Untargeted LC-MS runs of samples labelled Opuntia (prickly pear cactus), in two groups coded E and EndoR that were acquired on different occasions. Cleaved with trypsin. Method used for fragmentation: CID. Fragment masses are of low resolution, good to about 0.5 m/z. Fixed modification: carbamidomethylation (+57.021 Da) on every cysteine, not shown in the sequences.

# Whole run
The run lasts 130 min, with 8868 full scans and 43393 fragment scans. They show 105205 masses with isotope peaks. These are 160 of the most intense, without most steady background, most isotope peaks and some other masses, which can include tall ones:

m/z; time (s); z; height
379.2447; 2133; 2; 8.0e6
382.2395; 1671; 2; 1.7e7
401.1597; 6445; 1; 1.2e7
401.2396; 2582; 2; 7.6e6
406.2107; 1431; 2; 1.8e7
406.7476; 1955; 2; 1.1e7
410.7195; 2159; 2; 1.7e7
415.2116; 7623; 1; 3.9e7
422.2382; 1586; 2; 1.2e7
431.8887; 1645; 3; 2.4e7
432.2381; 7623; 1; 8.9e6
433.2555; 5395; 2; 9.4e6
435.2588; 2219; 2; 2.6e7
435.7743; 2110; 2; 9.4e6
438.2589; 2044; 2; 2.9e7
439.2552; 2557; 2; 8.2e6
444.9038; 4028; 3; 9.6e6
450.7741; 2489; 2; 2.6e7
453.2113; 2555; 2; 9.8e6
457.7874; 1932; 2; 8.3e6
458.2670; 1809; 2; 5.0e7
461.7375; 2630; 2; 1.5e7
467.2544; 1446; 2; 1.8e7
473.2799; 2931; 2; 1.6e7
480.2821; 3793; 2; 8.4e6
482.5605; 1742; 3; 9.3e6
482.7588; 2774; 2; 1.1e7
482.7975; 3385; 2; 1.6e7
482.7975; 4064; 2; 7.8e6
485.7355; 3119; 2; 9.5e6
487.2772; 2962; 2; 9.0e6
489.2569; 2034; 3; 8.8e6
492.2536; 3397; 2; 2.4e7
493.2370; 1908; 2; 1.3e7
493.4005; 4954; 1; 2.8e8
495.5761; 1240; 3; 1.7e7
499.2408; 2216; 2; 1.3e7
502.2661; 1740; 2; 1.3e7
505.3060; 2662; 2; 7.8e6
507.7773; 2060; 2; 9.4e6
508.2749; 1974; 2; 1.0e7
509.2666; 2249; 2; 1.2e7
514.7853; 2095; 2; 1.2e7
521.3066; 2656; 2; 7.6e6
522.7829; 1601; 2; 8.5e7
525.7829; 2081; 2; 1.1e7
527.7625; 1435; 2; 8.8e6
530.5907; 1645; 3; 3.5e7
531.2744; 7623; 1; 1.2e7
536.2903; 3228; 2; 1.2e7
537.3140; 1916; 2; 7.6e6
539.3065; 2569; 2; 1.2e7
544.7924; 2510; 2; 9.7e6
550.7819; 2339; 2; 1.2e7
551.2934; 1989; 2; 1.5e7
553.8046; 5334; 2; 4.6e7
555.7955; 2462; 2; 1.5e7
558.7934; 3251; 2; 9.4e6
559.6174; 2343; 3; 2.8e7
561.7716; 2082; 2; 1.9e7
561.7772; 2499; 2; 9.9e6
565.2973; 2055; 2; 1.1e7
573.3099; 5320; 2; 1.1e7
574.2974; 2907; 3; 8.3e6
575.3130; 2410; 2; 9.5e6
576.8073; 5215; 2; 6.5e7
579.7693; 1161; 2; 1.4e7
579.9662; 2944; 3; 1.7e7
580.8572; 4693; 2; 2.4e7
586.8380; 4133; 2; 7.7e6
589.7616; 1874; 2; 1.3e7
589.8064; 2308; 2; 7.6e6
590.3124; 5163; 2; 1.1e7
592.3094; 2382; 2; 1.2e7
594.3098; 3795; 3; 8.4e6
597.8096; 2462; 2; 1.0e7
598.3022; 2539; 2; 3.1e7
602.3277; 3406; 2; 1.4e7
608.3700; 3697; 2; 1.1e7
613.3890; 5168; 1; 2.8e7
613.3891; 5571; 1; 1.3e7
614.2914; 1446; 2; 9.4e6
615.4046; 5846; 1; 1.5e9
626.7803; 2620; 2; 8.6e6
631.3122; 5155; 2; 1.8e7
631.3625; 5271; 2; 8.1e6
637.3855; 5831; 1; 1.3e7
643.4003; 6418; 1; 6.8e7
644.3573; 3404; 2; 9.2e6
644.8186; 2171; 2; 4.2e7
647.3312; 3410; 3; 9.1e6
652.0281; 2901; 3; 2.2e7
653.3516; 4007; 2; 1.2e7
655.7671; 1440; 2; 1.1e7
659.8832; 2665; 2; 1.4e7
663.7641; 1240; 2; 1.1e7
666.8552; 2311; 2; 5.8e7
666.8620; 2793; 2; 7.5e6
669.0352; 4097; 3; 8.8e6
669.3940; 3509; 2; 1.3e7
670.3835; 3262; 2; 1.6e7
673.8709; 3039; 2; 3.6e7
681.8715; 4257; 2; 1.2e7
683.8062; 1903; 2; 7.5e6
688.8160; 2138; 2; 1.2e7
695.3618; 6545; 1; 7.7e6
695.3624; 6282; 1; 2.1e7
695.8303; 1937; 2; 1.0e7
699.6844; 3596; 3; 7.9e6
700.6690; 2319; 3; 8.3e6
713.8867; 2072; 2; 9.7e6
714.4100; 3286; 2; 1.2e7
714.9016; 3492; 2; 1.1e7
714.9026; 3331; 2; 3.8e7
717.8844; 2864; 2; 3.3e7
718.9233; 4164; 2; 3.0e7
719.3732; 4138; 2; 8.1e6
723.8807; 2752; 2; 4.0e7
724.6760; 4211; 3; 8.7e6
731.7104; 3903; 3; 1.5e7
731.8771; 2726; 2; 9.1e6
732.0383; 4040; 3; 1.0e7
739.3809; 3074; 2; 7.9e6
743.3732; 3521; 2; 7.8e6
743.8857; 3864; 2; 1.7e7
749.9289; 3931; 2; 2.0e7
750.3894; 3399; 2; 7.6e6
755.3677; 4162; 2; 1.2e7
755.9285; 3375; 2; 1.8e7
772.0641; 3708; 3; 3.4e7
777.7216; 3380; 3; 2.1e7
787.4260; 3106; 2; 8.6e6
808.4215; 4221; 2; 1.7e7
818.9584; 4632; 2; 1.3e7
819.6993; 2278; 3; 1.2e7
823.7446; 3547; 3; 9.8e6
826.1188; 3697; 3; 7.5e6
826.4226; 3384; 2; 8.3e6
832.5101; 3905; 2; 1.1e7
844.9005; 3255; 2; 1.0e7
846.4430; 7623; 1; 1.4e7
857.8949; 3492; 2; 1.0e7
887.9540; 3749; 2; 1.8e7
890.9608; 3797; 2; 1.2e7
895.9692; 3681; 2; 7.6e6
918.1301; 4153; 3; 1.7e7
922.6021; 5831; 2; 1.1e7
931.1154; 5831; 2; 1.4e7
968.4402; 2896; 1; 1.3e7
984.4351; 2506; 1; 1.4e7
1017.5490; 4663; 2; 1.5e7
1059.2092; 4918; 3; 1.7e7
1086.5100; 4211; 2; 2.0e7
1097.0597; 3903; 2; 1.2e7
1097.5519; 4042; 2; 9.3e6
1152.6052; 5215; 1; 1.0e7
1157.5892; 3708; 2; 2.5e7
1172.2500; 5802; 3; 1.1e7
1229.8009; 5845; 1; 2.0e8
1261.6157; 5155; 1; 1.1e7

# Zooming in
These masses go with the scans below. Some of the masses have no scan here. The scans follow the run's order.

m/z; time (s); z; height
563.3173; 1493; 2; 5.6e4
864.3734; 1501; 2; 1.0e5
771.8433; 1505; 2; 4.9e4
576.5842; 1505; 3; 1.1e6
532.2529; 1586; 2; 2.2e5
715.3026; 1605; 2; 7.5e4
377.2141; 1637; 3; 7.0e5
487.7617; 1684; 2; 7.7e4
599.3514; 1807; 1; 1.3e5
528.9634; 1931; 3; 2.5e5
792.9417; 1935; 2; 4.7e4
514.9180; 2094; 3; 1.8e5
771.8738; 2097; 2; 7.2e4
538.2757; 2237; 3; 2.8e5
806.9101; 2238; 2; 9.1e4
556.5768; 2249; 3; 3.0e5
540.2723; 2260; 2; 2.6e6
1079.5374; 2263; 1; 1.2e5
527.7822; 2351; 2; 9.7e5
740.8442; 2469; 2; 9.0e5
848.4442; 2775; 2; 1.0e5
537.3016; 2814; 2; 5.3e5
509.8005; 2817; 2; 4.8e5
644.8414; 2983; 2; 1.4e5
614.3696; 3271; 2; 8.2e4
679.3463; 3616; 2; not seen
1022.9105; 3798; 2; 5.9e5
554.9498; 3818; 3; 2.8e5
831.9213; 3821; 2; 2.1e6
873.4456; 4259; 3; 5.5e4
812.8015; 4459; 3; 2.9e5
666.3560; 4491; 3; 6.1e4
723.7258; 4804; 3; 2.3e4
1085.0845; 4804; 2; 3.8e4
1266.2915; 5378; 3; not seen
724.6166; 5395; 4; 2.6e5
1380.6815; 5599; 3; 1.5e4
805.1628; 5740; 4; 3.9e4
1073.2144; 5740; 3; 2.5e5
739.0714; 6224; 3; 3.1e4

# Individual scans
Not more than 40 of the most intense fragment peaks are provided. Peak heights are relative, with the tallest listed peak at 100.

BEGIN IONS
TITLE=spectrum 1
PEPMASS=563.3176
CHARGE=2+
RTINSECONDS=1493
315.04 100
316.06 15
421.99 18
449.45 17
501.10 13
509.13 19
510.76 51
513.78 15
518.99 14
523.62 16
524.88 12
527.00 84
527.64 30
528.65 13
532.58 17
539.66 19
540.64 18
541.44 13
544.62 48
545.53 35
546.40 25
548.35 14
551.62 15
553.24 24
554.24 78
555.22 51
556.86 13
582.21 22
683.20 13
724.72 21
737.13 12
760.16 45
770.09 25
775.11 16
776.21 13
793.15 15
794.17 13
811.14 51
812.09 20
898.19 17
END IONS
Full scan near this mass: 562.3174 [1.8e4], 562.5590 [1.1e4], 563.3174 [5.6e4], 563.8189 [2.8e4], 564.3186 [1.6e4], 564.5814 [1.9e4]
Ion assignments: 315.04: y3, 582.21: y6, 683.20: y7, 770.09: y8, 898.19: y9, 513.78: y11²⁺, 811.14: b9, 793.15: b9-H2O, 554.24: precursor-H2O²⁺, 812.09: b9+i
Best hit: VGAQSTGPIPAK - near certain, 99%

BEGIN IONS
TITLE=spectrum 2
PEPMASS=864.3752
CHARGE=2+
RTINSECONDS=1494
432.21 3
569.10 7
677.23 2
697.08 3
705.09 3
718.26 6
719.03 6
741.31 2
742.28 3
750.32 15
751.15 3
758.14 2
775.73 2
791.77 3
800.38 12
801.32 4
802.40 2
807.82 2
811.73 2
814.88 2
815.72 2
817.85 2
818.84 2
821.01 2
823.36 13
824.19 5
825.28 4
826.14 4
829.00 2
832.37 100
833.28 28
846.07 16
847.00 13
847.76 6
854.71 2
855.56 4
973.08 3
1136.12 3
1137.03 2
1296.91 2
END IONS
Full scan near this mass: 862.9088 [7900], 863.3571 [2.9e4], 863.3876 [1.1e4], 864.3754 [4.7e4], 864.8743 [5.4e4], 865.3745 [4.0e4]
Ion assignments: 432.21: y4, 569.10: y5, 697.08: y6, 973.08: y8, 1136.12: y9, 750.32: y12²⁺, 1137.03: y9+i
Best hit: IDM[+15.9949]SEYM[+15.9949]EQHSVAR - very likely, 90%

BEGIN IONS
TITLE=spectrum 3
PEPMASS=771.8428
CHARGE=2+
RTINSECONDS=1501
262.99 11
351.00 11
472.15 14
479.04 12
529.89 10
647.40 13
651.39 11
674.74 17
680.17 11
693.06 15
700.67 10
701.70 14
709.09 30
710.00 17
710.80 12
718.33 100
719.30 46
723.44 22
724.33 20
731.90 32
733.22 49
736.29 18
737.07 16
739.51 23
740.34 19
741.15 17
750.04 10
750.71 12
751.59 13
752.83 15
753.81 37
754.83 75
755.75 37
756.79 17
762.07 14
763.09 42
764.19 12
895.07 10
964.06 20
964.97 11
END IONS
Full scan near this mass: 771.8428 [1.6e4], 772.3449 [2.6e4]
Ion assignments: no ion series assigned
Best hit: no reliable match

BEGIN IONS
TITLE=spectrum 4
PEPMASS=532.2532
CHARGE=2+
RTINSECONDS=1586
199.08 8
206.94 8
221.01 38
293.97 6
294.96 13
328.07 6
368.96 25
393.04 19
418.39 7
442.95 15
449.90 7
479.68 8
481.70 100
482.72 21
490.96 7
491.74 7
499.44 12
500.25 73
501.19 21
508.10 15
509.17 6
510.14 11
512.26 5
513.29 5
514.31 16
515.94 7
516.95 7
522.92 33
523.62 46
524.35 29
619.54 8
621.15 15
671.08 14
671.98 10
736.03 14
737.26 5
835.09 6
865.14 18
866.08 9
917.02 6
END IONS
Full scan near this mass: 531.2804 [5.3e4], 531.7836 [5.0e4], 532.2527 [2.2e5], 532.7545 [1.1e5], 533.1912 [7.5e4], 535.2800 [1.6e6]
Ion assignments: 293.97: y2, 393.04: y3, 508.10: y4, 621.15: y5, 865.14: y7, 481.70: y8²⁺, 199.08: b2, 328.07: b3, 442.95: b4, 671.08: b6, 490.96: y4-NH3, 522.92: precursor-H2O²⁺, 509.17: y4+i, 866.08: y7+i
Best hit: TPEDLDVM[+15.9949]K - near certain, 99%

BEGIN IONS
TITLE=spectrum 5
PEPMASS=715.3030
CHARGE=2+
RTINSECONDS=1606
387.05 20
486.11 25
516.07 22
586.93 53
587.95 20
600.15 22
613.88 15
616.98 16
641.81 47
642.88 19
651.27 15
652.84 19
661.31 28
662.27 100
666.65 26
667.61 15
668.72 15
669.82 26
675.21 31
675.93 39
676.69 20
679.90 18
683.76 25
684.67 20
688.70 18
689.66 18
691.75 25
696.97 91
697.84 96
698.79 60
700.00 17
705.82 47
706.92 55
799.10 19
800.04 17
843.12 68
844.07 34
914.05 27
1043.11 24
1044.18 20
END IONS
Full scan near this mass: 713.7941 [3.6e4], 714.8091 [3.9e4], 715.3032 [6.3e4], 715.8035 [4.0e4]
Ion assignments: 387.05: y4, 516.07: y5, 843.12: y8, 586.93: b5, 914.05: b8, 1043.11: b9, 705.82: precursor-H2O²⁺, 706.92: precursor-NH3²⁺, 587.95: b5+i, 844.07: y8+i, 1044.18: b9+i
Best hit: EEAEQPTEEPAAE - long shot, 35%

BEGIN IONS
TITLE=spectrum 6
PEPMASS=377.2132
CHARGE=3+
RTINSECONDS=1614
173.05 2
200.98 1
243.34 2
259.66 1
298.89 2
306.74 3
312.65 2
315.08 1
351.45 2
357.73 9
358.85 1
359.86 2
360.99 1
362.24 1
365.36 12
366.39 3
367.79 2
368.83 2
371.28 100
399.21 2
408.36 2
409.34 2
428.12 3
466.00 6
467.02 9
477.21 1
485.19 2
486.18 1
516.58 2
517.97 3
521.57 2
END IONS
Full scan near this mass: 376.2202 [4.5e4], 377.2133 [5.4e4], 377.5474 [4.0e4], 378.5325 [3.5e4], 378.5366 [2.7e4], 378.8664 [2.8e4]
Ion assignments: 428.12: y4, 306.74: y6²⁺, 517.97: b4, 399.21: b7-H2O²⁺
Best hit: KYPEPSLAPK - likely, 70%

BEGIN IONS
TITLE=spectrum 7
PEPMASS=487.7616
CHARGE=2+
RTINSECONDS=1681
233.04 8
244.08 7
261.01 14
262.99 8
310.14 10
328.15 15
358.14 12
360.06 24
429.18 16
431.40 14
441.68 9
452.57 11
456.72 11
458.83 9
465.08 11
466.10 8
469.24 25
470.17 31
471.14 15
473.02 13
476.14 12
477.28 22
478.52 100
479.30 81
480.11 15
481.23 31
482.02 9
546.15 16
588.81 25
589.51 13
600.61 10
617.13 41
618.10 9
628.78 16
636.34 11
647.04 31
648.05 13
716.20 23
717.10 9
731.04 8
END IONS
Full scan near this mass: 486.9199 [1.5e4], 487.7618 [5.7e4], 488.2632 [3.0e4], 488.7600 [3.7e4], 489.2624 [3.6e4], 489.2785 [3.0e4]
Ion assignments: 244.08: y2, 358.14: y3, 546.15: y5, 431.40: y8²⁺, 328.15: b3, 429.18: b4, 617.13: b6, 310.14: b3-H2O, 478.52: precursor-H2O²⁺, 618.10: b6+i
Best hit: [+42.0106]-ATITSTNPK - near certain, 99%

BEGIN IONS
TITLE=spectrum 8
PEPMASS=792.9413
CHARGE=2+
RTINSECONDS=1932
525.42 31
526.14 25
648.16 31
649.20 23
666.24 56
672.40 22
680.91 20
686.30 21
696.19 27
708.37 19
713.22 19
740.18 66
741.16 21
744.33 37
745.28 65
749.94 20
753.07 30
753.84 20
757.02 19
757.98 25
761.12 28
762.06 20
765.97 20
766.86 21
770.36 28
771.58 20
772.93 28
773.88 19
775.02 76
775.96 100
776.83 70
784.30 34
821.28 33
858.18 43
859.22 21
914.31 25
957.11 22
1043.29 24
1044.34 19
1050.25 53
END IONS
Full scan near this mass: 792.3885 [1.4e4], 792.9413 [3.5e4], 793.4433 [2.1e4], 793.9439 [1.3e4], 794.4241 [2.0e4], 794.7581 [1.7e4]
Ion assignments: 648.16: y5, 761.12: y6, 858.18: y7, 1043.29: y9, 672.40: y12²⁺, 859.22: y7+i, 1044.34: y9+i
Best hit: AVAANDGKPLPLYQK - near certain, 99%

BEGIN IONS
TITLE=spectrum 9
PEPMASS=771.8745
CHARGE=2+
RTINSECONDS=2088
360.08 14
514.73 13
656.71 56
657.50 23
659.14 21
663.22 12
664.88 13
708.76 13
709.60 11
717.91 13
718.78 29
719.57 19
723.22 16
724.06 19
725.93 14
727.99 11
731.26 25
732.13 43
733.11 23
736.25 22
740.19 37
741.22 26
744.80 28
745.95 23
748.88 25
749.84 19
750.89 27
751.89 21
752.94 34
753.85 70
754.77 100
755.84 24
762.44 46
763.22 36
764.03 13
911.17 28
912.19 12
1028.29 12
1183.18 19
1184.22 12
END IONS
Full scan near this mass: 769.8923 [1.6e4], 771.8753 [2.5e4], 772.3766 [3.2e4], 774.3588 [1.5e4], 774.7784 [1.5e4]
Ion assignments: 360.08: y4, 659.14: y7, 656.71: y14²⁺, 762.44: precursor-H2O²⁺
Best hit: TEGGSSLHDALDAAAK - very likely, 90%

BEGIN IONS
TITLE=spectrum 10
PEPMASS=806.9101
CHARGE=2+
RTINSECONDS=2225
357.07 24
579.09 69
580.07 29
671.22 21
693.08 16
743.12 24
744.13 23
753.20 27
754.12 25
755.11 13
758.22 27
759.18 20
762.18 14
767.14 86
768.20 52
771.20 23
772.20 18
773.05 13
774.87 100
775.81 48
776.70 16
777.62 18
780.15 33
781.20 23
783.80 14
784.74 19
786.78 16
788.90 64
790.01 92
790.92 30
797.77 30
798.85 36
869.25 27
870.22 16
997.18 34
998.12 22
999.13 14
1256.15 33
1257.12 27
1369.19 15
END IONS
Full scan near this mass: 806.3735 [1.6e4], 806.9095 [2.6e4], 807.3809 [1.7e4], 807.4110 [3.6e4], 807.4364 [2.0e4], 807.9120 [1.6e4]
Ion assignments: 579.09: y10²⁺, 357.07: b3, 797.77: precursor-H2O²⁺, 798.85: precursor-NH3²⁺
Best hit: NLEVAVM[+15.9949]TQEHGLR - very likely, 90%

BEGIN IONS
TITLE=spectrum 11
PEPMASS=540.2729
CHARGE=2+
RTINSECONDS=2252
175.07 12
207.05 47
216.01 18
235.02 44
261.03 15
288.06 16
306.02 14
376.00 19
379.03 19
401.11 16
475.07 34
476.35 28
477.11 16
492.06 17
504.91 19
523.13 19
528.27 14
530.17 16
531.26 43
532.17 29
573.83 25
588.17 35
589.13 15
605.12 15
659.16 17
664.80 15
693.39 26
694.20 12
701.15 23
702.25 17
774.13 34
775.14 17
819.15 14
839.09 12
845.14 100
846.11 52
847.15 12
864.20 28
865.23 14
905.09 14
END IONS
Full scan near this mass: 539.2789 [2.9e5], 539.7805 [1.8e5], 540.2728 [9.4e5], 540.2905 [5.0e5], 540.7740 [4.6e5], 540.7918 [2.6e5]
Ion assignments: 175.07: y1, 288.06: y2, 401.11: y3, 530.17: y4, 659.16: y5, 774.13: y6, 845.14: y7, 504.91: y8²⁺, 235.02: b2, 306.02: b3, 905.09: b8, 207.05: a2, 531.26: precursor-H2O²⁺, 775.14: y6+i, 846.11: y7+i
Best hit: AYADEELIR - near certain, 99%

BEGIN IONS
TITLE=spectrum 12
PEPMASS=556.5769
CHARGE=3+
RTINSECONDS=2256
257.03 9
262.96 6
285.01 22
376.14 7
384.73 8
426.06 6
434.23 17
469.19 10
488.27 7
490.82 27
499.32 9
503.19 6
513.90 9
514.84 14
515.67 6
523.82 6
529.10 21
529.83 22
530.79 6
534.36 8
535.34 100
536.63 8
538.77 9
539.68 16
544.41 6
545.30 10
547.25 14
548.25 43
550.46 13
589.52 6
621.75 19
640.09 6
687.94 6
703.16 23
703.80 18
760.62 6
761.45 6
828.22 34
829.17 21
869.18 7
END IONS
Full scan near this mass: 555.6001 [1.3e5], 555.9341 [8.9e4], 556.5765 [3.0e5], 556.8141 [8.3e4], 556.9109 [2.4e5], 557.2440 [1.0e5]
Ion assignments: 384.73: y6²⁺, 257.03: y6³⁺, 434.23: y7²⁺, 490.82: y8²⁺, 548.25: y9²⁺, 621.75: y10²⁺, 703.16: y11²⁺, 262.96: b2, 426.06: b3, 514.84: b8²⁺
Best hit: M[+15.9949]DYM[+15.9949]DLVQNHVDR - near certain, 99%

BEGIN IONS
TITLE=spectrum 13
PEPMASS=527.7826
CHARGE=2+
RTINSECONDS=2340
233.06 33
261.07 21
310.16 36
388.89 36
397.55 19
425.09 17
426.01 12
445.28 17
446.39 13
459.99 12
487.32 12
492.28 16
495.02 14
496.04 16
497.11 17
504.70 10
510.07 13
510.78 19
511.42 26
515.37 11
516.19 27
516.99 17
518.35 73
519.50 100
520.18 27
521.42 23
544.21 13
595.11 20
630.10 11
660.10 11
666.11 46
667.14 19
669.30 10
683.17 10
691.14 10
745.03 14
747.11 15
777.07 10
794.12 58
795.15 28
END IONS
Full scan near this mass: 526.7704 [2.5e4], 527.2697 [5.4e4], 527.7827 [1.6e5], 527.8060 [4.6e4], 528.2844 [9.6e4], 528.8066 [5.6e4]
Ion assignments: 310.16: y2, 425.09: y3, 595.11: y5, 666.11: y6, 794.12: y7, 397.55: y7²⁺, 261.07: b2, 388.89: b3, 459.99: b4, 630.10: b6, 745.03: b7, 233.06: a2, 518.35: precursor-H2O²⁺, 519.50: precursor-NH3²⁺, 667.14: y6+i, 795.15: y7+i
Best hit: FLQAAVDYK - near certain, 98%

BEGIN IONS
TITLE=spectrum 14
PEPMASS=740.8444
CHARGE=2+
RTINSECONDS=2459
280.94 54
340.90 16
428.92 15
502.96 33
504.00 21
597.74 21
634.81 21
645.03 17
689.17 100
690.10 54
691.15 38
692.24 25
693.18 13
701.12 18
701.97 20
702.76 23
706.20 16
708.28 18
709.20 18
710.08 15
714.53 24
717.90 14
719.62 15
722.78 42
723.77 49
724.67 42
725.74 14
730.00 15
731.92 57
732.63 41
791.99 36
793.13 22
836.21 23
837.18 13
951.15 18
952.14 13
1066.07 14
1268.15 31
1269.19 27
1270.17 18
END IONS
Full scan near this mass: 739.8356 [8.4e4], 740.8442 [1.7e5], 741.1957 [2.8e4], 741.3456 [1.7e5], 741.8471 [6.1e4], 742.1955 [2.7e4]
Ion assignments: 689.17: y7, 836.21: y8, 951.15: y9, 1066.07: y10, 1268.15: y12, 634.81: y12²⁺, 645.03: b6, 791.99: b7, 731.92: precursor-H2O²⁺, 732.63: precursor-NH3²⁺, 690.10: y7+i, 793.13: b7+i, 837.18: y8+i, 952.14: y9+i, 1269.19: y12+i
Best hit: VLDSDDFPSSGVDK - very likely, 85%

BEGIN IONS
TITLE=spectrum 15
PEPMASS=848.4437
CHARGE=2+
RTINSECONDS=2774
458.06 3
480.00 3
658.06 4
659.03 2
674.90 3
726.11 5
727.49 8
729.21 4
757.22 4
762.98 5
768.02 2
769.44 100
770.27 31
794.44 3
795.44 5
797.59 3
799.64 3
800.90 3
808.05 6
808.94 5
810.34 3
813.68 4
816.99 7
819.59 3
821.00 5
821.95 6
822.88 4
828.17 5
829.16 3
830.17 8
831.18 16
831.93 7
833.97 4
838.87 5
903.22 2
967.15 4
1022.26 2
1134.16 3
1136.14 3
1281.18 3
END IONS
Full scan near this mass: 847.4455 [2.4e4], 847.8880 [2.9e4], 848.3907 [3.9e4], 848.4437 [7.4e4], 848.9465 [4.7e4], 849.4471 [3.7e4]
Ion assignments: no ion series assigned
Best hit: unassigned

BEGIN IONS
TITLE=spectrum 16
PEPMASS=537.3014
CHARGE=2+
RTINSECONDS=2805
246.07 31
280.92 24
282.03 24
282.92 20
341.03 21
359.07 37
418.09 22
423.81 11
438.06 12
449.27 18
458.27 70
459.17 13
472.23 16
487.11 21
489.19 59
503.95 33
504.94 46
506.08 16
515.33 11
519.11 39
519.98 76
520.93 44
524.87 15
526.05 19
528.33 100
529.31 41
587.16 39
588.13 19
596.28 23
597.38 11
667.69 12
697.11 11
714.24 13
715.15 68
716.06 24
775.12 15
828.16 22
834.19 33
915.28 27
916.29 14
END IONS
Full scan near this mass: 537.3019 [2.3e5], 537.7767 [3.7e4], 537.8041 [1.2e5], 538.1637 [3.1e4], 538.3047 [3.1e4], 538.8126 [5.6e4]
Ion assignments: 359.07: y3, 472.23: y4, 915.28: y9, 458.27: y9²⁺, 715.15: b8, 341.03: y3-H2O, 697.11: b8-H2O, 246.07: y2 or b3, 828.16: b9 or y8, 528.33: precursor-H2O²⁺, 716.06: b8+i, 916.29: y9+i
Best hit: ASSEGLGLLAR - likely, 80%

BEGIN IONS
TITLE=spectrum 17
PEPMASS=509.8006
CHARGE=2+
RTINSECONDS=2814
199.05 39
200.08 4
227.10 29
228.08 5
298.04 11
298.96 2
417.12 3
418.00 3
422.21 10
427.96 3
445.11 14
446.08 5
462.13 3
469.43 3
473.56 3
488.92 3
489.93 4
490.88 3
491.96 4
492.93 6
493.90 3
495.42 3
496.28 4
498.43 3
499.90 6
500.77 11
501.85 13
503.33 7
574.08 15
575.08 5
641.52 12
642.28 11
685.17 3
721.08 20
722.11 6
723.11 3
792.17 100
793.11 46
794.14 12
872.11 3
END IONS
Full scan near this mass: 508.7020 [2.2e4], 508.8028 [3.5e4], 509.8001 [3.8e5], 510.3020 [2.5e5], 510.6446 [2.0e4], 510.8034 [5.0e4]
Ion assignments: 721.08: y6, 792.17: y7, 227.10: b2, 298.04: b3, 199.05: a2, 417.12: a4, 445.11: y4 or b4, 574.08: y5 or b5, 500.77: precursor-H2O²⁺, 722.11: y6+i, 793.11: y7+i
Best hit: LIAFEGQLK - near certain, 99%

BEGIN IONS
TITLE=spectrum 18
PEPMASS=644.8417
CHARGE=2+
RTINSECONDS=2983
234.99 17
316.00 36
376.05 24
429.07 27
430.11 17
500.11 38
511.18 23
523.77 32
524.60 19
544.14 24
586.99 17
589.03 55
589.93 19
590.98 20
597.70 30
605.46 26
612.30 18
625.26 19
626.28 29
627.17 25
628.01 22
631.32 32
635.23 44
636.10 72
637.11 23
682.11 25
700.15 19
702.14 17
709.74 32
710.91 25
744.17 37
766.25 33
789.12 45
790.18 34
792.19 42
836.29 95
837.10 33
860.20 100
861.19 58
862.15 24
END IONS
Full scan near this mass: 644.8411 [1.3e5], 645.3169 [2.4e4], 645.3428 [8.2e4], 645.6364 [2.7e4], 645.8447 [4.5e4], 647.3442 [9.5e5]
Ion assignments: 376.05: y3, 589.03: y5, 702.14: y6, 789.12: y7, 860.20: y8, 544.14: y10²⁺, 316.00: b3, 429.07: b4, 500.11: b5, 700.15: b7, 589.93: y5+i, 861.19: y8+i
Best hit: SDLIASLNVNDK - near certain, 99%

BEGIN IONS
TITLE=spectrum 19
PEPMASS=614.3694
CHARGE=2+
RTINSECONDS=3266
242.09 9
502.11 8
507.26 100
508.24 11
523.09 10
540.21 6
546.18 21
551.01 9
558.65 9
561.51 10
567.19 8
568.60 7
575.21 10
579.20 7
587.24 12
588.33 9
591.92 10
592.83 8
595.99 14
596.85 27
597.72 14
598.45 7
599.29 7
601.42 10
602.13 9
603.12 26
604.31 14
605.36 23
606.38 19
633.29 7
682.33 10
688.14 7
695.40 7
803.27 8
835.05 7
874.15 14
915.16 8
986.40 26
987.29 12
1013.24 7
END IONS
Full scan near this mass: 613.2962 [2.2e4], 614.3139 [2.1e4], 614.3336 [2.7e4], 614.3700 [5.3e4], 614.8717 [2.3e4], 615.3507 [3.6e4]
Ion assignments: 575.21: y5, 688.14: y6, 986.40: y9, 242.09: b2, 540.21: b5, 523.09: b5-NH3, 605.36: precursor-H2O²⁺, 987.29: y9+i
Best hit: LQANLLEVTVK - very likely, 90%

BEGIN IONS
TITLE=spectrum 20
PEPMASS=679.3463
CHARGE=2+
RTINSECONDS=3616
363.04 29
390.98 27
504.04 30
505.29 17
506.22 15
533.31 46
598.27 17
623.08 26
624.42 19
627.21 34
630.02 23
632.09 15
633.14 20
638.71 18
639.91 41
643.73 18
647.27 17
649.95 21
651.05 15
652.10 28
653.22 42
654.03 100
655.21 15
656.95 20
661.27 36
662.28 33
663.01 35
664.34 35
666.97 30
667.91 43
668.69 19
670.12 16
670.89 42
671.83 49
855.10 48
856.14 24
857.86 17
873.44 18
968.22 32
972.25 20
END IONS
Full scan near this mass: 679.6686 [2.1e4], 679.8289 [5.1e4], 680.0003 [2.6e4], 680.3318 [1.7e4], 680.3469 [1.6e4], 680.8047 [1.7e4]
Ion assignments: no ion series assigned
Best hit: unassigned

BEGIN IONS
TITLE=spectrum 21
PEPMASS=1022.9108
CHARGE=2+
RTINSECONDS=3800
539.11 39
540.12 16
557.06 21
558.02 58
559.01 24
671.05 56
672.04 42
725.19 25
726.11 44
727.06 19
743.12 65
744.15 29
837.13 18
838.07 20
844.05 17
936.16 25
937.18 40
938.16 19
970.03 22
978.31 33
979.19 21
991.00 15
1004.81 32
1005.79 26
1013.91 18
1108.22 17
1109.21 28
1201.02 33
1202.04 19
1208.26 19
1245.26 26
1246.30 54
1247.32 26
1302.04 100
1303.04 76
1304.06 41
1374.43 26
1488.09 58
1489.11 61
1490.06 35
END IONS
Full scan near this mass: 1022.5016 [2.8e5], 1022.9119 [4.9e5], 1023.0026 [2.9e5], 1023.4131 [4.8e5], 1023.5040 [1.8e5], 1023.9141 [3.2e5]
Ion assignments: 1201.02: y10, 1302.04: y11, 1488.09: y12, 557.06: b5, 743.12: b6, 844.05: b7, 539.11: b5-H2O, 725.19: b6-H2O, 726.11: b6-NH3, 1013.91: precursor-H2O²⁺, 540.12: b5-H2O+i, 727.06: b6-NH3+i, 744.15: b6+i, 1202.04: y10+i, 1303.04: y11+i, 1489.11: y12+i
Best hit: DNLTLWTSDM[+15.9949]QDQM[+15.9949]DEA - toss-up, 60%

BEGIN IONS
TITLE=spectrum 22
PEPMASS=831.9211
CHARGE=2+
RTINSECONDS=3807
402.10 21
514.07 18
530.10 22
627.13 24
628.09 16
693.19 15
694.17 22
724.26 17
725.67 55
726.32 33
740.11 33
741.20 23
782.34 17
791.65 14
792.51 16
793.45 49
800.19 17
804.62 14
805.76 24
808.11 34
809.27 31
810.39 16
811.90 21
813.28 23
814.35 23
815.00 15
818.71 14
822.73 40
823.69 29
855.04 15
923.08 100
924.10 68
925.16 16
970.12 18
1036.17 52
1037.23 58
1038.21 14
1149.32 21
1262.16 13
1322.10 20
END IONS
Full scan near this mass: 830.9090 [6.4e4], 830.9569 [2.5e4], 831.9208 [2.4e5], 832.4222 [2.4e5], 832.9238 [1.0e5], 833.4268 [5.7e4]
Ion assignments: 402.10: y3, 530.10: y4, 693.19: y5, 808.11: y6, 923.08: y7, 1036.17: y8, 1149.32: y9, 725.67: y12²⁺, 782.34: y13²⁺, 514.07: b5, 627.13: b6, 740.11: b7, 855.04: b8, 970.12: b9, 822.73: precursor-H2O²⁺, 924.10: y7+i
Best hit: VIEGDLLDDYQNLR - near certain, 99%

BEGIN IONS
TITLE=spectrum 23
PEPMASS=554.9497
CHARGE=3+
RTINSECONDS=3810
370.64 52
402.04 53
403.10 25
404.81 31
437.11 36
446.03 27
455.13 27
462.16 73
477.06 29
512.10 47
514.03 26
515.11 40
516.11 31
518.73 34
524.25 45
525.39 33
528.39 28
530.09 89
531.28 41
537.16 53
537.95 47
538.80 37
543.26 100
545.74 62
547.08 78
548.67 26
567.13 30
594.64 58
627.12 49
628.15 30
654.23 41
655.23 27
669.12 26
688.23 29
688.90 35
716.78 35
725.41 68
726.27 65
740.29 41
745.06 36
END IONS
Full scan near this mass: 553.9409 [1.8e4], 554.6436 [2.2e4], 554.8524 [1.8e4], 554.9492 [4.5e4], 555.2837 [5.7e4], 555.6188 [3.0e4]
The same neutral mass as scan 22, at another charge and at about the same time. The peaks in common include scan 22's b5, b6, b7, y3 and y4.
Ion assignments: 402.04: y3, 530.09: y4, 462.16: y7²⁺, 518.73: y8²⁺, 514.03: b5, 627.12: b6, 740.29: b7, 370.64: b7²⁺, 567.13: b10²⁺, 688.23: b12²⁺, 745.06: b13²⁺, 531.28: y4+i
Best hit: VIEGDLLDDYQNLR - near certain, 99%

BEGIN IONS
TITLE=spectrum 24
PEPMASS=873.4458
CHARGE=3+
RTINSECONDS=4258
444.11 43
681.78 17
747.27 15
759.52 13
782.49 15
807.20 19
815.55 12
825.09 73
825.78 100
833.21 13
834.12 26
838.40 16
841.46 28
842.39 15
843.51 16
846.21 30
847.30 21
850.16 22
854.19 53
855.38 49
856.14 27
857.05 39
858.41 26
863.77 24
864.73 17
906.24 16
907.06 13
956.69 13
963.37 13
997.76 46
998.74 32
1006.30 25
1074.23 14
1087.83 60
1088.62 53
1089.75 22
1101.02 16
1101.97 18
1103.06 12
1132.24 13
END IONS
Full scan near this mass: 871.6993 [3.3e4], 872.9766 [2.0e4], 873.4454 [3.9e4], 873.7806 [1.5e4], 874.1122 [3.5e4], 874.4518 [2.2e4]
Ion assignments: 444.11: y4, 807.20: y7, 963.37: y9, 759.52: y14²⁺, 857.05: b17²⁺, 956.69: b19²⁺, 1006.30: b20²⁺, 1087.83: b21²⁺, 906.24: y8 or b18²⁺
Best hit: IPEGM[+15.9949]ASEQAAPLLCAGVTVYSPLK - toss-up, 60%

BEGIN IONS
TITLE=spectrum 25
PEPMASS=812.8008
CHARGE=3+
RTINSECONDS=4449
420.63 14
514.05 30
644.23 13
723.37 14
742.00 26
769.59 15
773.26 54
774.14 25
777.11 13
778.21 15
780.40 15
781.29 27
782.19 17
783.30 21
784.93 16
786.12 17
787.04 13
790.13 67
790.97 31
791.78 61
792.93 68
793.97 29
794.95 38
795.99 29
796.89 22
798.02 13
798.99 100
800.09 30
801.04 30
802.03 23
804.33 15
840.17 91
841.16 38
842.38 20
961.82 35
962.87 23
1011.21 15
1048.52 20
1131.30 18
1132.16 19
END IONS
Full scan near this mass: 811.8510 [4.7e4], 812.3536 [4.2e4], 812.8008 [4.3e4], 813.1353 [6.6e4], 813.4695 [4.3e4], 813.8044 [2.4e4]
Ion assignments: 514.05: y4, 840.17: y7, 420.63: y7²⁺, 1131.30: y10, 798.99: b15²⁺, 961.82: b18²⁺, 644.23: b12-H2O²⁺, 841.16: y7+i
Best hit: KLNLPILPTTTIGSFPQTPELR - toss-up, 60%

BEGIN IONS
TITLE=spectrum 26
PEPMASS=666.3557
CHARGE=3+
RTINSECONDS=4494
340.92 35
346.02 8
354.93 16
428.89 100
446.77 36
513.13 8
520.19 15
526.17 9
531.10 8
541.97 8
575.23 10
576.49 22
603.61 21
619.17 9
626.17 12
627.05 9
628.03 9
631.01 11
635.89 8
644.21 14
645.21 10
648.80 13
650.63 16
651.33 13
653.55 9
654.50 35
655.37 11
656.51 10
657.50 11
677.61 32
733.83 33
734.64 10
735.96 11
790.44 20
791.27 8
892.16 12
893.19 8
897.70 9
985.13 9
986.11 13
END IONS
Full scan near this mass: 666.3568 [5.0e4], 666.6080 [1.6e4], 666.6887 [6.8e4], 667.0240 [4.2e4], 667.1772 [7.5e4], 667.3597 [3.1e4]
Ion assignments: 526.17: y4, 446.77: y8²⁺, 340.92: y9³⁺, 575.23: y10²⁺, 677.61: y12²⁺, 733.83: y13²⁺, 790.44: y14²⁺, 531.10: b5, 644.21: b6, 651.33: b12²⁺
Best hit: DSNTLLFGEKPVAVFGFR - near certain, 99%

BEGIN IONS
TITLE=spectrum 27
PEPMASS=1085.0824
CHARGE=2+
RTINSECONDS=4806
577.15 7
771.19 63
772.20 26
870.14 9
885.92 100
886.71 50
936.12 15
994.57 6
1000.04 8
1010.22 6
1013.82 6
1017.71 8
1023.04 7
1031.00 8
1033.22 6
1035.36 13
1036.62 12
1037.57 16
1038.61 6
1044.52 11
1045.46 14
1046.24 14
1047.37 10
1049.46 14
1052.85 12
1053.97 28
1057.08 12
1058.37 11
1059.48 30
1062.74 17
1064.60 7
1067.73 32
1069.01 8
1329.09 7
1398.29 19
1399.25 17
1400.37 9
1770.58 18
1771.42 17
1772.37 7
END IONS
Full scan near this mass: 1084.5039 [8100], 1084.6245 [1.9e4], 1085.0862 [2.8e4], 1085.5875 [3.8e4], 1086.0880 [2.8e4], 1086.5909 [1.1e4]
Ion assignments: 771.19: y7, 870.14: y8, 1770.58: y16, 885.92: y16²⁺, 1057.08: b10, 1398.29: b13, 577.15: b6-H2O, 772.20: y7+i, 1399.25: b13+i, 1771.42: y16+i
Best hit: DALVPVANNYLEVPTDLVAR - very likely, 90%

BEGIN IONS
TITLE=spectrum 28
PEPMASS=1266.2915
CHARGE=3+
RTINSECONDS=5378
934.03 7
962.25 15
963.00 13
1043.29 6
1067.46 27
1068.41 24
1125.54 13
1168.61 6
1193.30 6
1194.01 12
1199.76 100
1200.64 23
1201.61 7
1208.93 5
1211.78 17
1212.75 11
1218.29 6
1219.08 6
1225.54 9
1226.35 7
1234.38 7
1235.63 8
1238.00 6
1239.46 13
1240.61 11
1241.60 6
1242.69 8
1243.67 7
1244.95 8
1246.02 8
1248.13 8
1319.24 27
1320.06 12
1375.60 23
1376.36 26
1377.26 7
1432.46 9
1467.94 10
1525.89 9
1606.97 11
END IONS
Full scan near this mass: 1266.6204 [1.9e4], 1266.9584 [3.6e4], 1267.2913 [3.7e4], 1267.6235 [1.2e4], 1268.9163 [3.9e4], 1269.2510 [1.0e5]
Ion assignments: 934.03: y16²⁺, 1067.46: y19²⁺, 1125.54: y20²⁺, 1168.61: y21²⁺, 1319.24: y24²⁺, 1375.60: y25²⁺, 1432.46: y26²⁺, 1467.94: y27²⁺, 1606.97: y29²⁺, 1199.76: y33³⁺
Best hit: EAPEGTYDAIIVDSSDPIGPAQELFEKPFFESVAK - very likely, 90%

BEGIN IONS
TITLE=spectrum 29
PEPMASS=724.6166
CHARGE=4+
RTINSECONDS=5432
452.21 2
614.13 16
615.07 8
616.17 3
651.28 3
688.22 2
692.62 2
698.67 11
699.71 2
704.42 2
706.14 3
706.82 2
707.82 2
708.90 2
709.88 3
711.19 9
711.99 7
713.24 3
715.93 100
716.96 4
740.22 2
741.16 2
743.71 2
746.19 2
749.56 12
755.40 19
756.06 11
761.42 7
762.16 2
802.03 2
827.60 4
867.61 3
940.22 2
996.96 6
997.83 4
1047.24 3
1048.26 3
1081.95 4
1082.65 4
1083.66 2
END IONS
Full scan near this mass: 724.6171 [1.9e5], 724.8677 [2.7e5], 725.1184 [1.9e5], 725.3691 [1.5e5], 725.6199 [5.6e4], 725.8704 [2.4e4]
Ion assignments: 614.13: y6, 704.42: b12²⁺, 996.96: b17²⁺, 698.67: b18³⁺, 615.07: y6+i
Best hit: FETPLLHALTHFLEDDLTSTPTPGDK - toss-up, 45%; else FETPLLHALTHFLEDDITSTPTPGDK - toss-up, 45%
I/L variants: identical fragment masses.

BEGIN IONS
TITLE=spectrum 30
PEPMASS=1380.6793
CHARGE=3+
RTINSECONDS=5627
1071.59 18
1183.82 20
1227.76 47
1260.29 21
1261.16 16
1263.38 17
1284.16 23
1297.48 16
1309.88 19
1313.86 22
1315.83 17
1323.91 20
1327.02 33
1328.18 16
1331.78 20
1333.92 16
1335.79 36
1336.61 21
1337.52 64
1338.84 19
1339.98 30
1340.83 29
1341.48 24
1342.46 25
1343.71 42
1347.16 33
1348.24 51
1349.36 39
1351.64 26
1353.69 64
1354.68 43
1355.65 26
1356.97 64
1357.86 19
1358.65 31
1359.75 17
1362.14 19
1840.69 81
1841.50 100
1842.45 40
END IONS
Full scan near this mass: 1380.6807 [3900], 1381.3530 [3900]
Ion assignments: no ion series assigned
Best hit: no confident match

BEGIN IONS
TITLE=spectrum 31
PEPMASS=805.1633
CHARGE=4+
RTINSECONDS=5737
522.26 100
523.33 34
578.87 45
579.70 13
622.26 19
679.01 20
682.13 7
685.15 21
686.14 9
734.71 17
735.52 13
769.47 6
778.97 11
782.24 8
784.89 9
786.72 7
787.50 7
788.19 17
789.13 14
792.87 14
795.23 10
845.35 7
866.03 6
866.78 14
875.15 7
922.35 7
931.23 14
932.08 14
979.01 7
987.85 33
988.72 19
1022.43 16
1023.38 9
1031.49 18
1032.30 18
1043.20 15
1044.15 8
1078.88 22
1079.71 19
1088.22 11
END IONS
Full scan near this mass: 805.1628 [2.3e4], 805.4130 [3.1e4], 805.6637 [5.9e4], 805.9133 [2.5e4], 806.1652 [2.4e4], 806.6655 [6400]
Ion assignments: 522.26: y11²⁺, 578.87: y12²⁺, 679.01: y14²⁺, 792.87: y16²⁺, 866.78: y17²⁺, 875.15: b16²⁺, 987.85: b18²⁺, 1031.49: b19²⁺, 1088.22: b20²⁺, 866.03: b16-H2O²⁺, 922.35: b17-H2O²⁺, 979.01: b18-H2O²⁺
Best hit: LVADSLINDCAQSVFDLISLPGGM[+15.9949]PGAATLR - very likely, 90%

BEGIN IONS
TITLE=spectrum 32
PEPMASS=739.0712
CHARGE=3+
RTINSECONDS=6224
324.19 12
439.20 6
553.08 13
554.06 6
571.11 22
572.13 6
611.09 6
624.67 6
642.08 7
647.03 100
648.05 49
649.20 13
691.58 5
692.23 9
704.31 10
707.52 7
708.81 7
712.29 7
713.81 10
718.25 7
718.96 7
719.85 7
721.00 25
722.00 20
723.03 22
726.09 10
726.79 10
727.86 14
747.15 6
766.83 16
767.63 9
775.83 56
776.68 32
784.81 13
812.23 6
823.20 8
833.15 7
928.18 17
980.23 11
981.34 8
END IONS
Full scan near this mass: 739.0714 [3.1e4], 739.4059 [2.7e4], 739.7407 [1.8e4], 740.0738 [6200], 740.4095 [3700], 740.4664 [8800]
Ion assignments: 647.03: y5, 324.19: y5²⁺, 823.20: y16²⁺, 571.11: b5, 692.23: b14²⁺, 784.81: b16²⁺, 712.29: b7-NH3, 775.83: b16-H2O²⁺, 572.13: b5+i, 648.05: y5+i
Best hit: DLQTIASSVVLAALSVPPYDR - toss-up, 60%

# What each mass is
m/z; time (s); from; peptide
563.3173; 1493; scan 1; VGAQSTGPIPAK
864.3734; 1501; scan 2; IDM[+15.9949]SEYM[+15.9949]EQHSVAR
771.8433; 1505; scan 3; unknown
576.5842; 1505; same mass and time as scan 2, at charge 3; IDM[+15.9949]SEYM[+15.9949]EQHSVAR
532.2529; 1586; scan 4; TPEDLDVM[+15.9949]K
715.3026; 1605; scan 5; EEAEQPTEEPAAE (only a guess)
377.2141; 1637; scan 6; KYPEPSLAPK (uncertain)
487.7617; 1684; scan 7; [+42.0106]-ATITSTNPK
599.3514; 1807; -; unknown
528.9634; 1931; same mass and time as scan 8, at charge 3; AVAANDGKPLPLYQK
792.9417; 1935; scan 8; AVAANDGKPLPLYQK
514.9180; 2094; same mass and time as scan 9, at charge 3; TEGGSSLHDALDAAAK
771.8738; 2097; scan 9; TEGGSSLHDALDAAAK
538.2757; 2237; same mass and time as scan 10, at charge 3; NLEVAVM[+15.9949]TQEHGLR
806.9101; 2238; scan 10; NLEVAVM[+15.9949]TQEHGLR
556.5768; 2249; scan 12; M[+15.9949]DYM[+15.9949]DLVQNHVDR
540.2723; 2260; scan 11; AYADEELIR
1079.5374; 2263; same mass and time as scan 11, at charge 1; AYADEELIR
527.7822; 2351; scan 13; FLQAAVDYK
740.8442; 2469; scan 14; VLDSDDFPSSGVDK
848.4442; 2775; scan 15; unknown
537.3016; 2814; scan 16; ASSEGLGLLAR (uncertain)
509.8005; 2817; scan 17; LIAFEGQLK
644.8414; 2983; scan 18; SDLIASLNVNDK
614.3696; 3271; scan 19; LQANLLEVTVK
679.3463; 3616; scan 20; unknown
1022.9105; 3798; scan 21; DNLTLWTSDM[+15.9949]QDQM[+15.9949]DEA (uncertain)
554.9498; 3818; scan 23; VIEGDLLDDYQNLR
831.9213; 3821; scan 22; VIEGDLLDDYQNLR
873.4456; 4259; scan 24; IPEGM[+15.9949]ASEQAAPLLCAGVTVYSPLK (uncertain)
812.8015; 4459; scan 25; KLNLPILPTTTIGSFPQTPELR (uncertain)
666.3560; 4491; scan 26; DSNTLLFGEKPVAVFGFR
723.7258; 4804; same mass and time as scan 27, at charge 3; DALVPVANNYLEVPTDLVAR
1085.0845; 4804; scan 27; DALVPVANNYLEVPTDLVAR
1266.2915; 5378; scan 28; EAPEGTYDAIIVDSSDPIGPAQELFEKPFFESVAK
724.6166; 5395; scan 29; FETPLLHALTHFLEDDLTSTPTPGDK (I or L uncertain)
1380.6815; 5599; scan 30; unknown
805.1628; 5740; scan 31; LVADSLINDCAQSVFDLISLPGGM[+15.9949]PGAATLR
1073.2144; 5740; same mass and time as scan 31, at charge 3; LVADSLINDCAQSVFDLISLPGGM[+15.9949]PGAATLR
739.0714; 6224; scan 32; DLQTIASSVVLAALSVPPYDR (uncertain)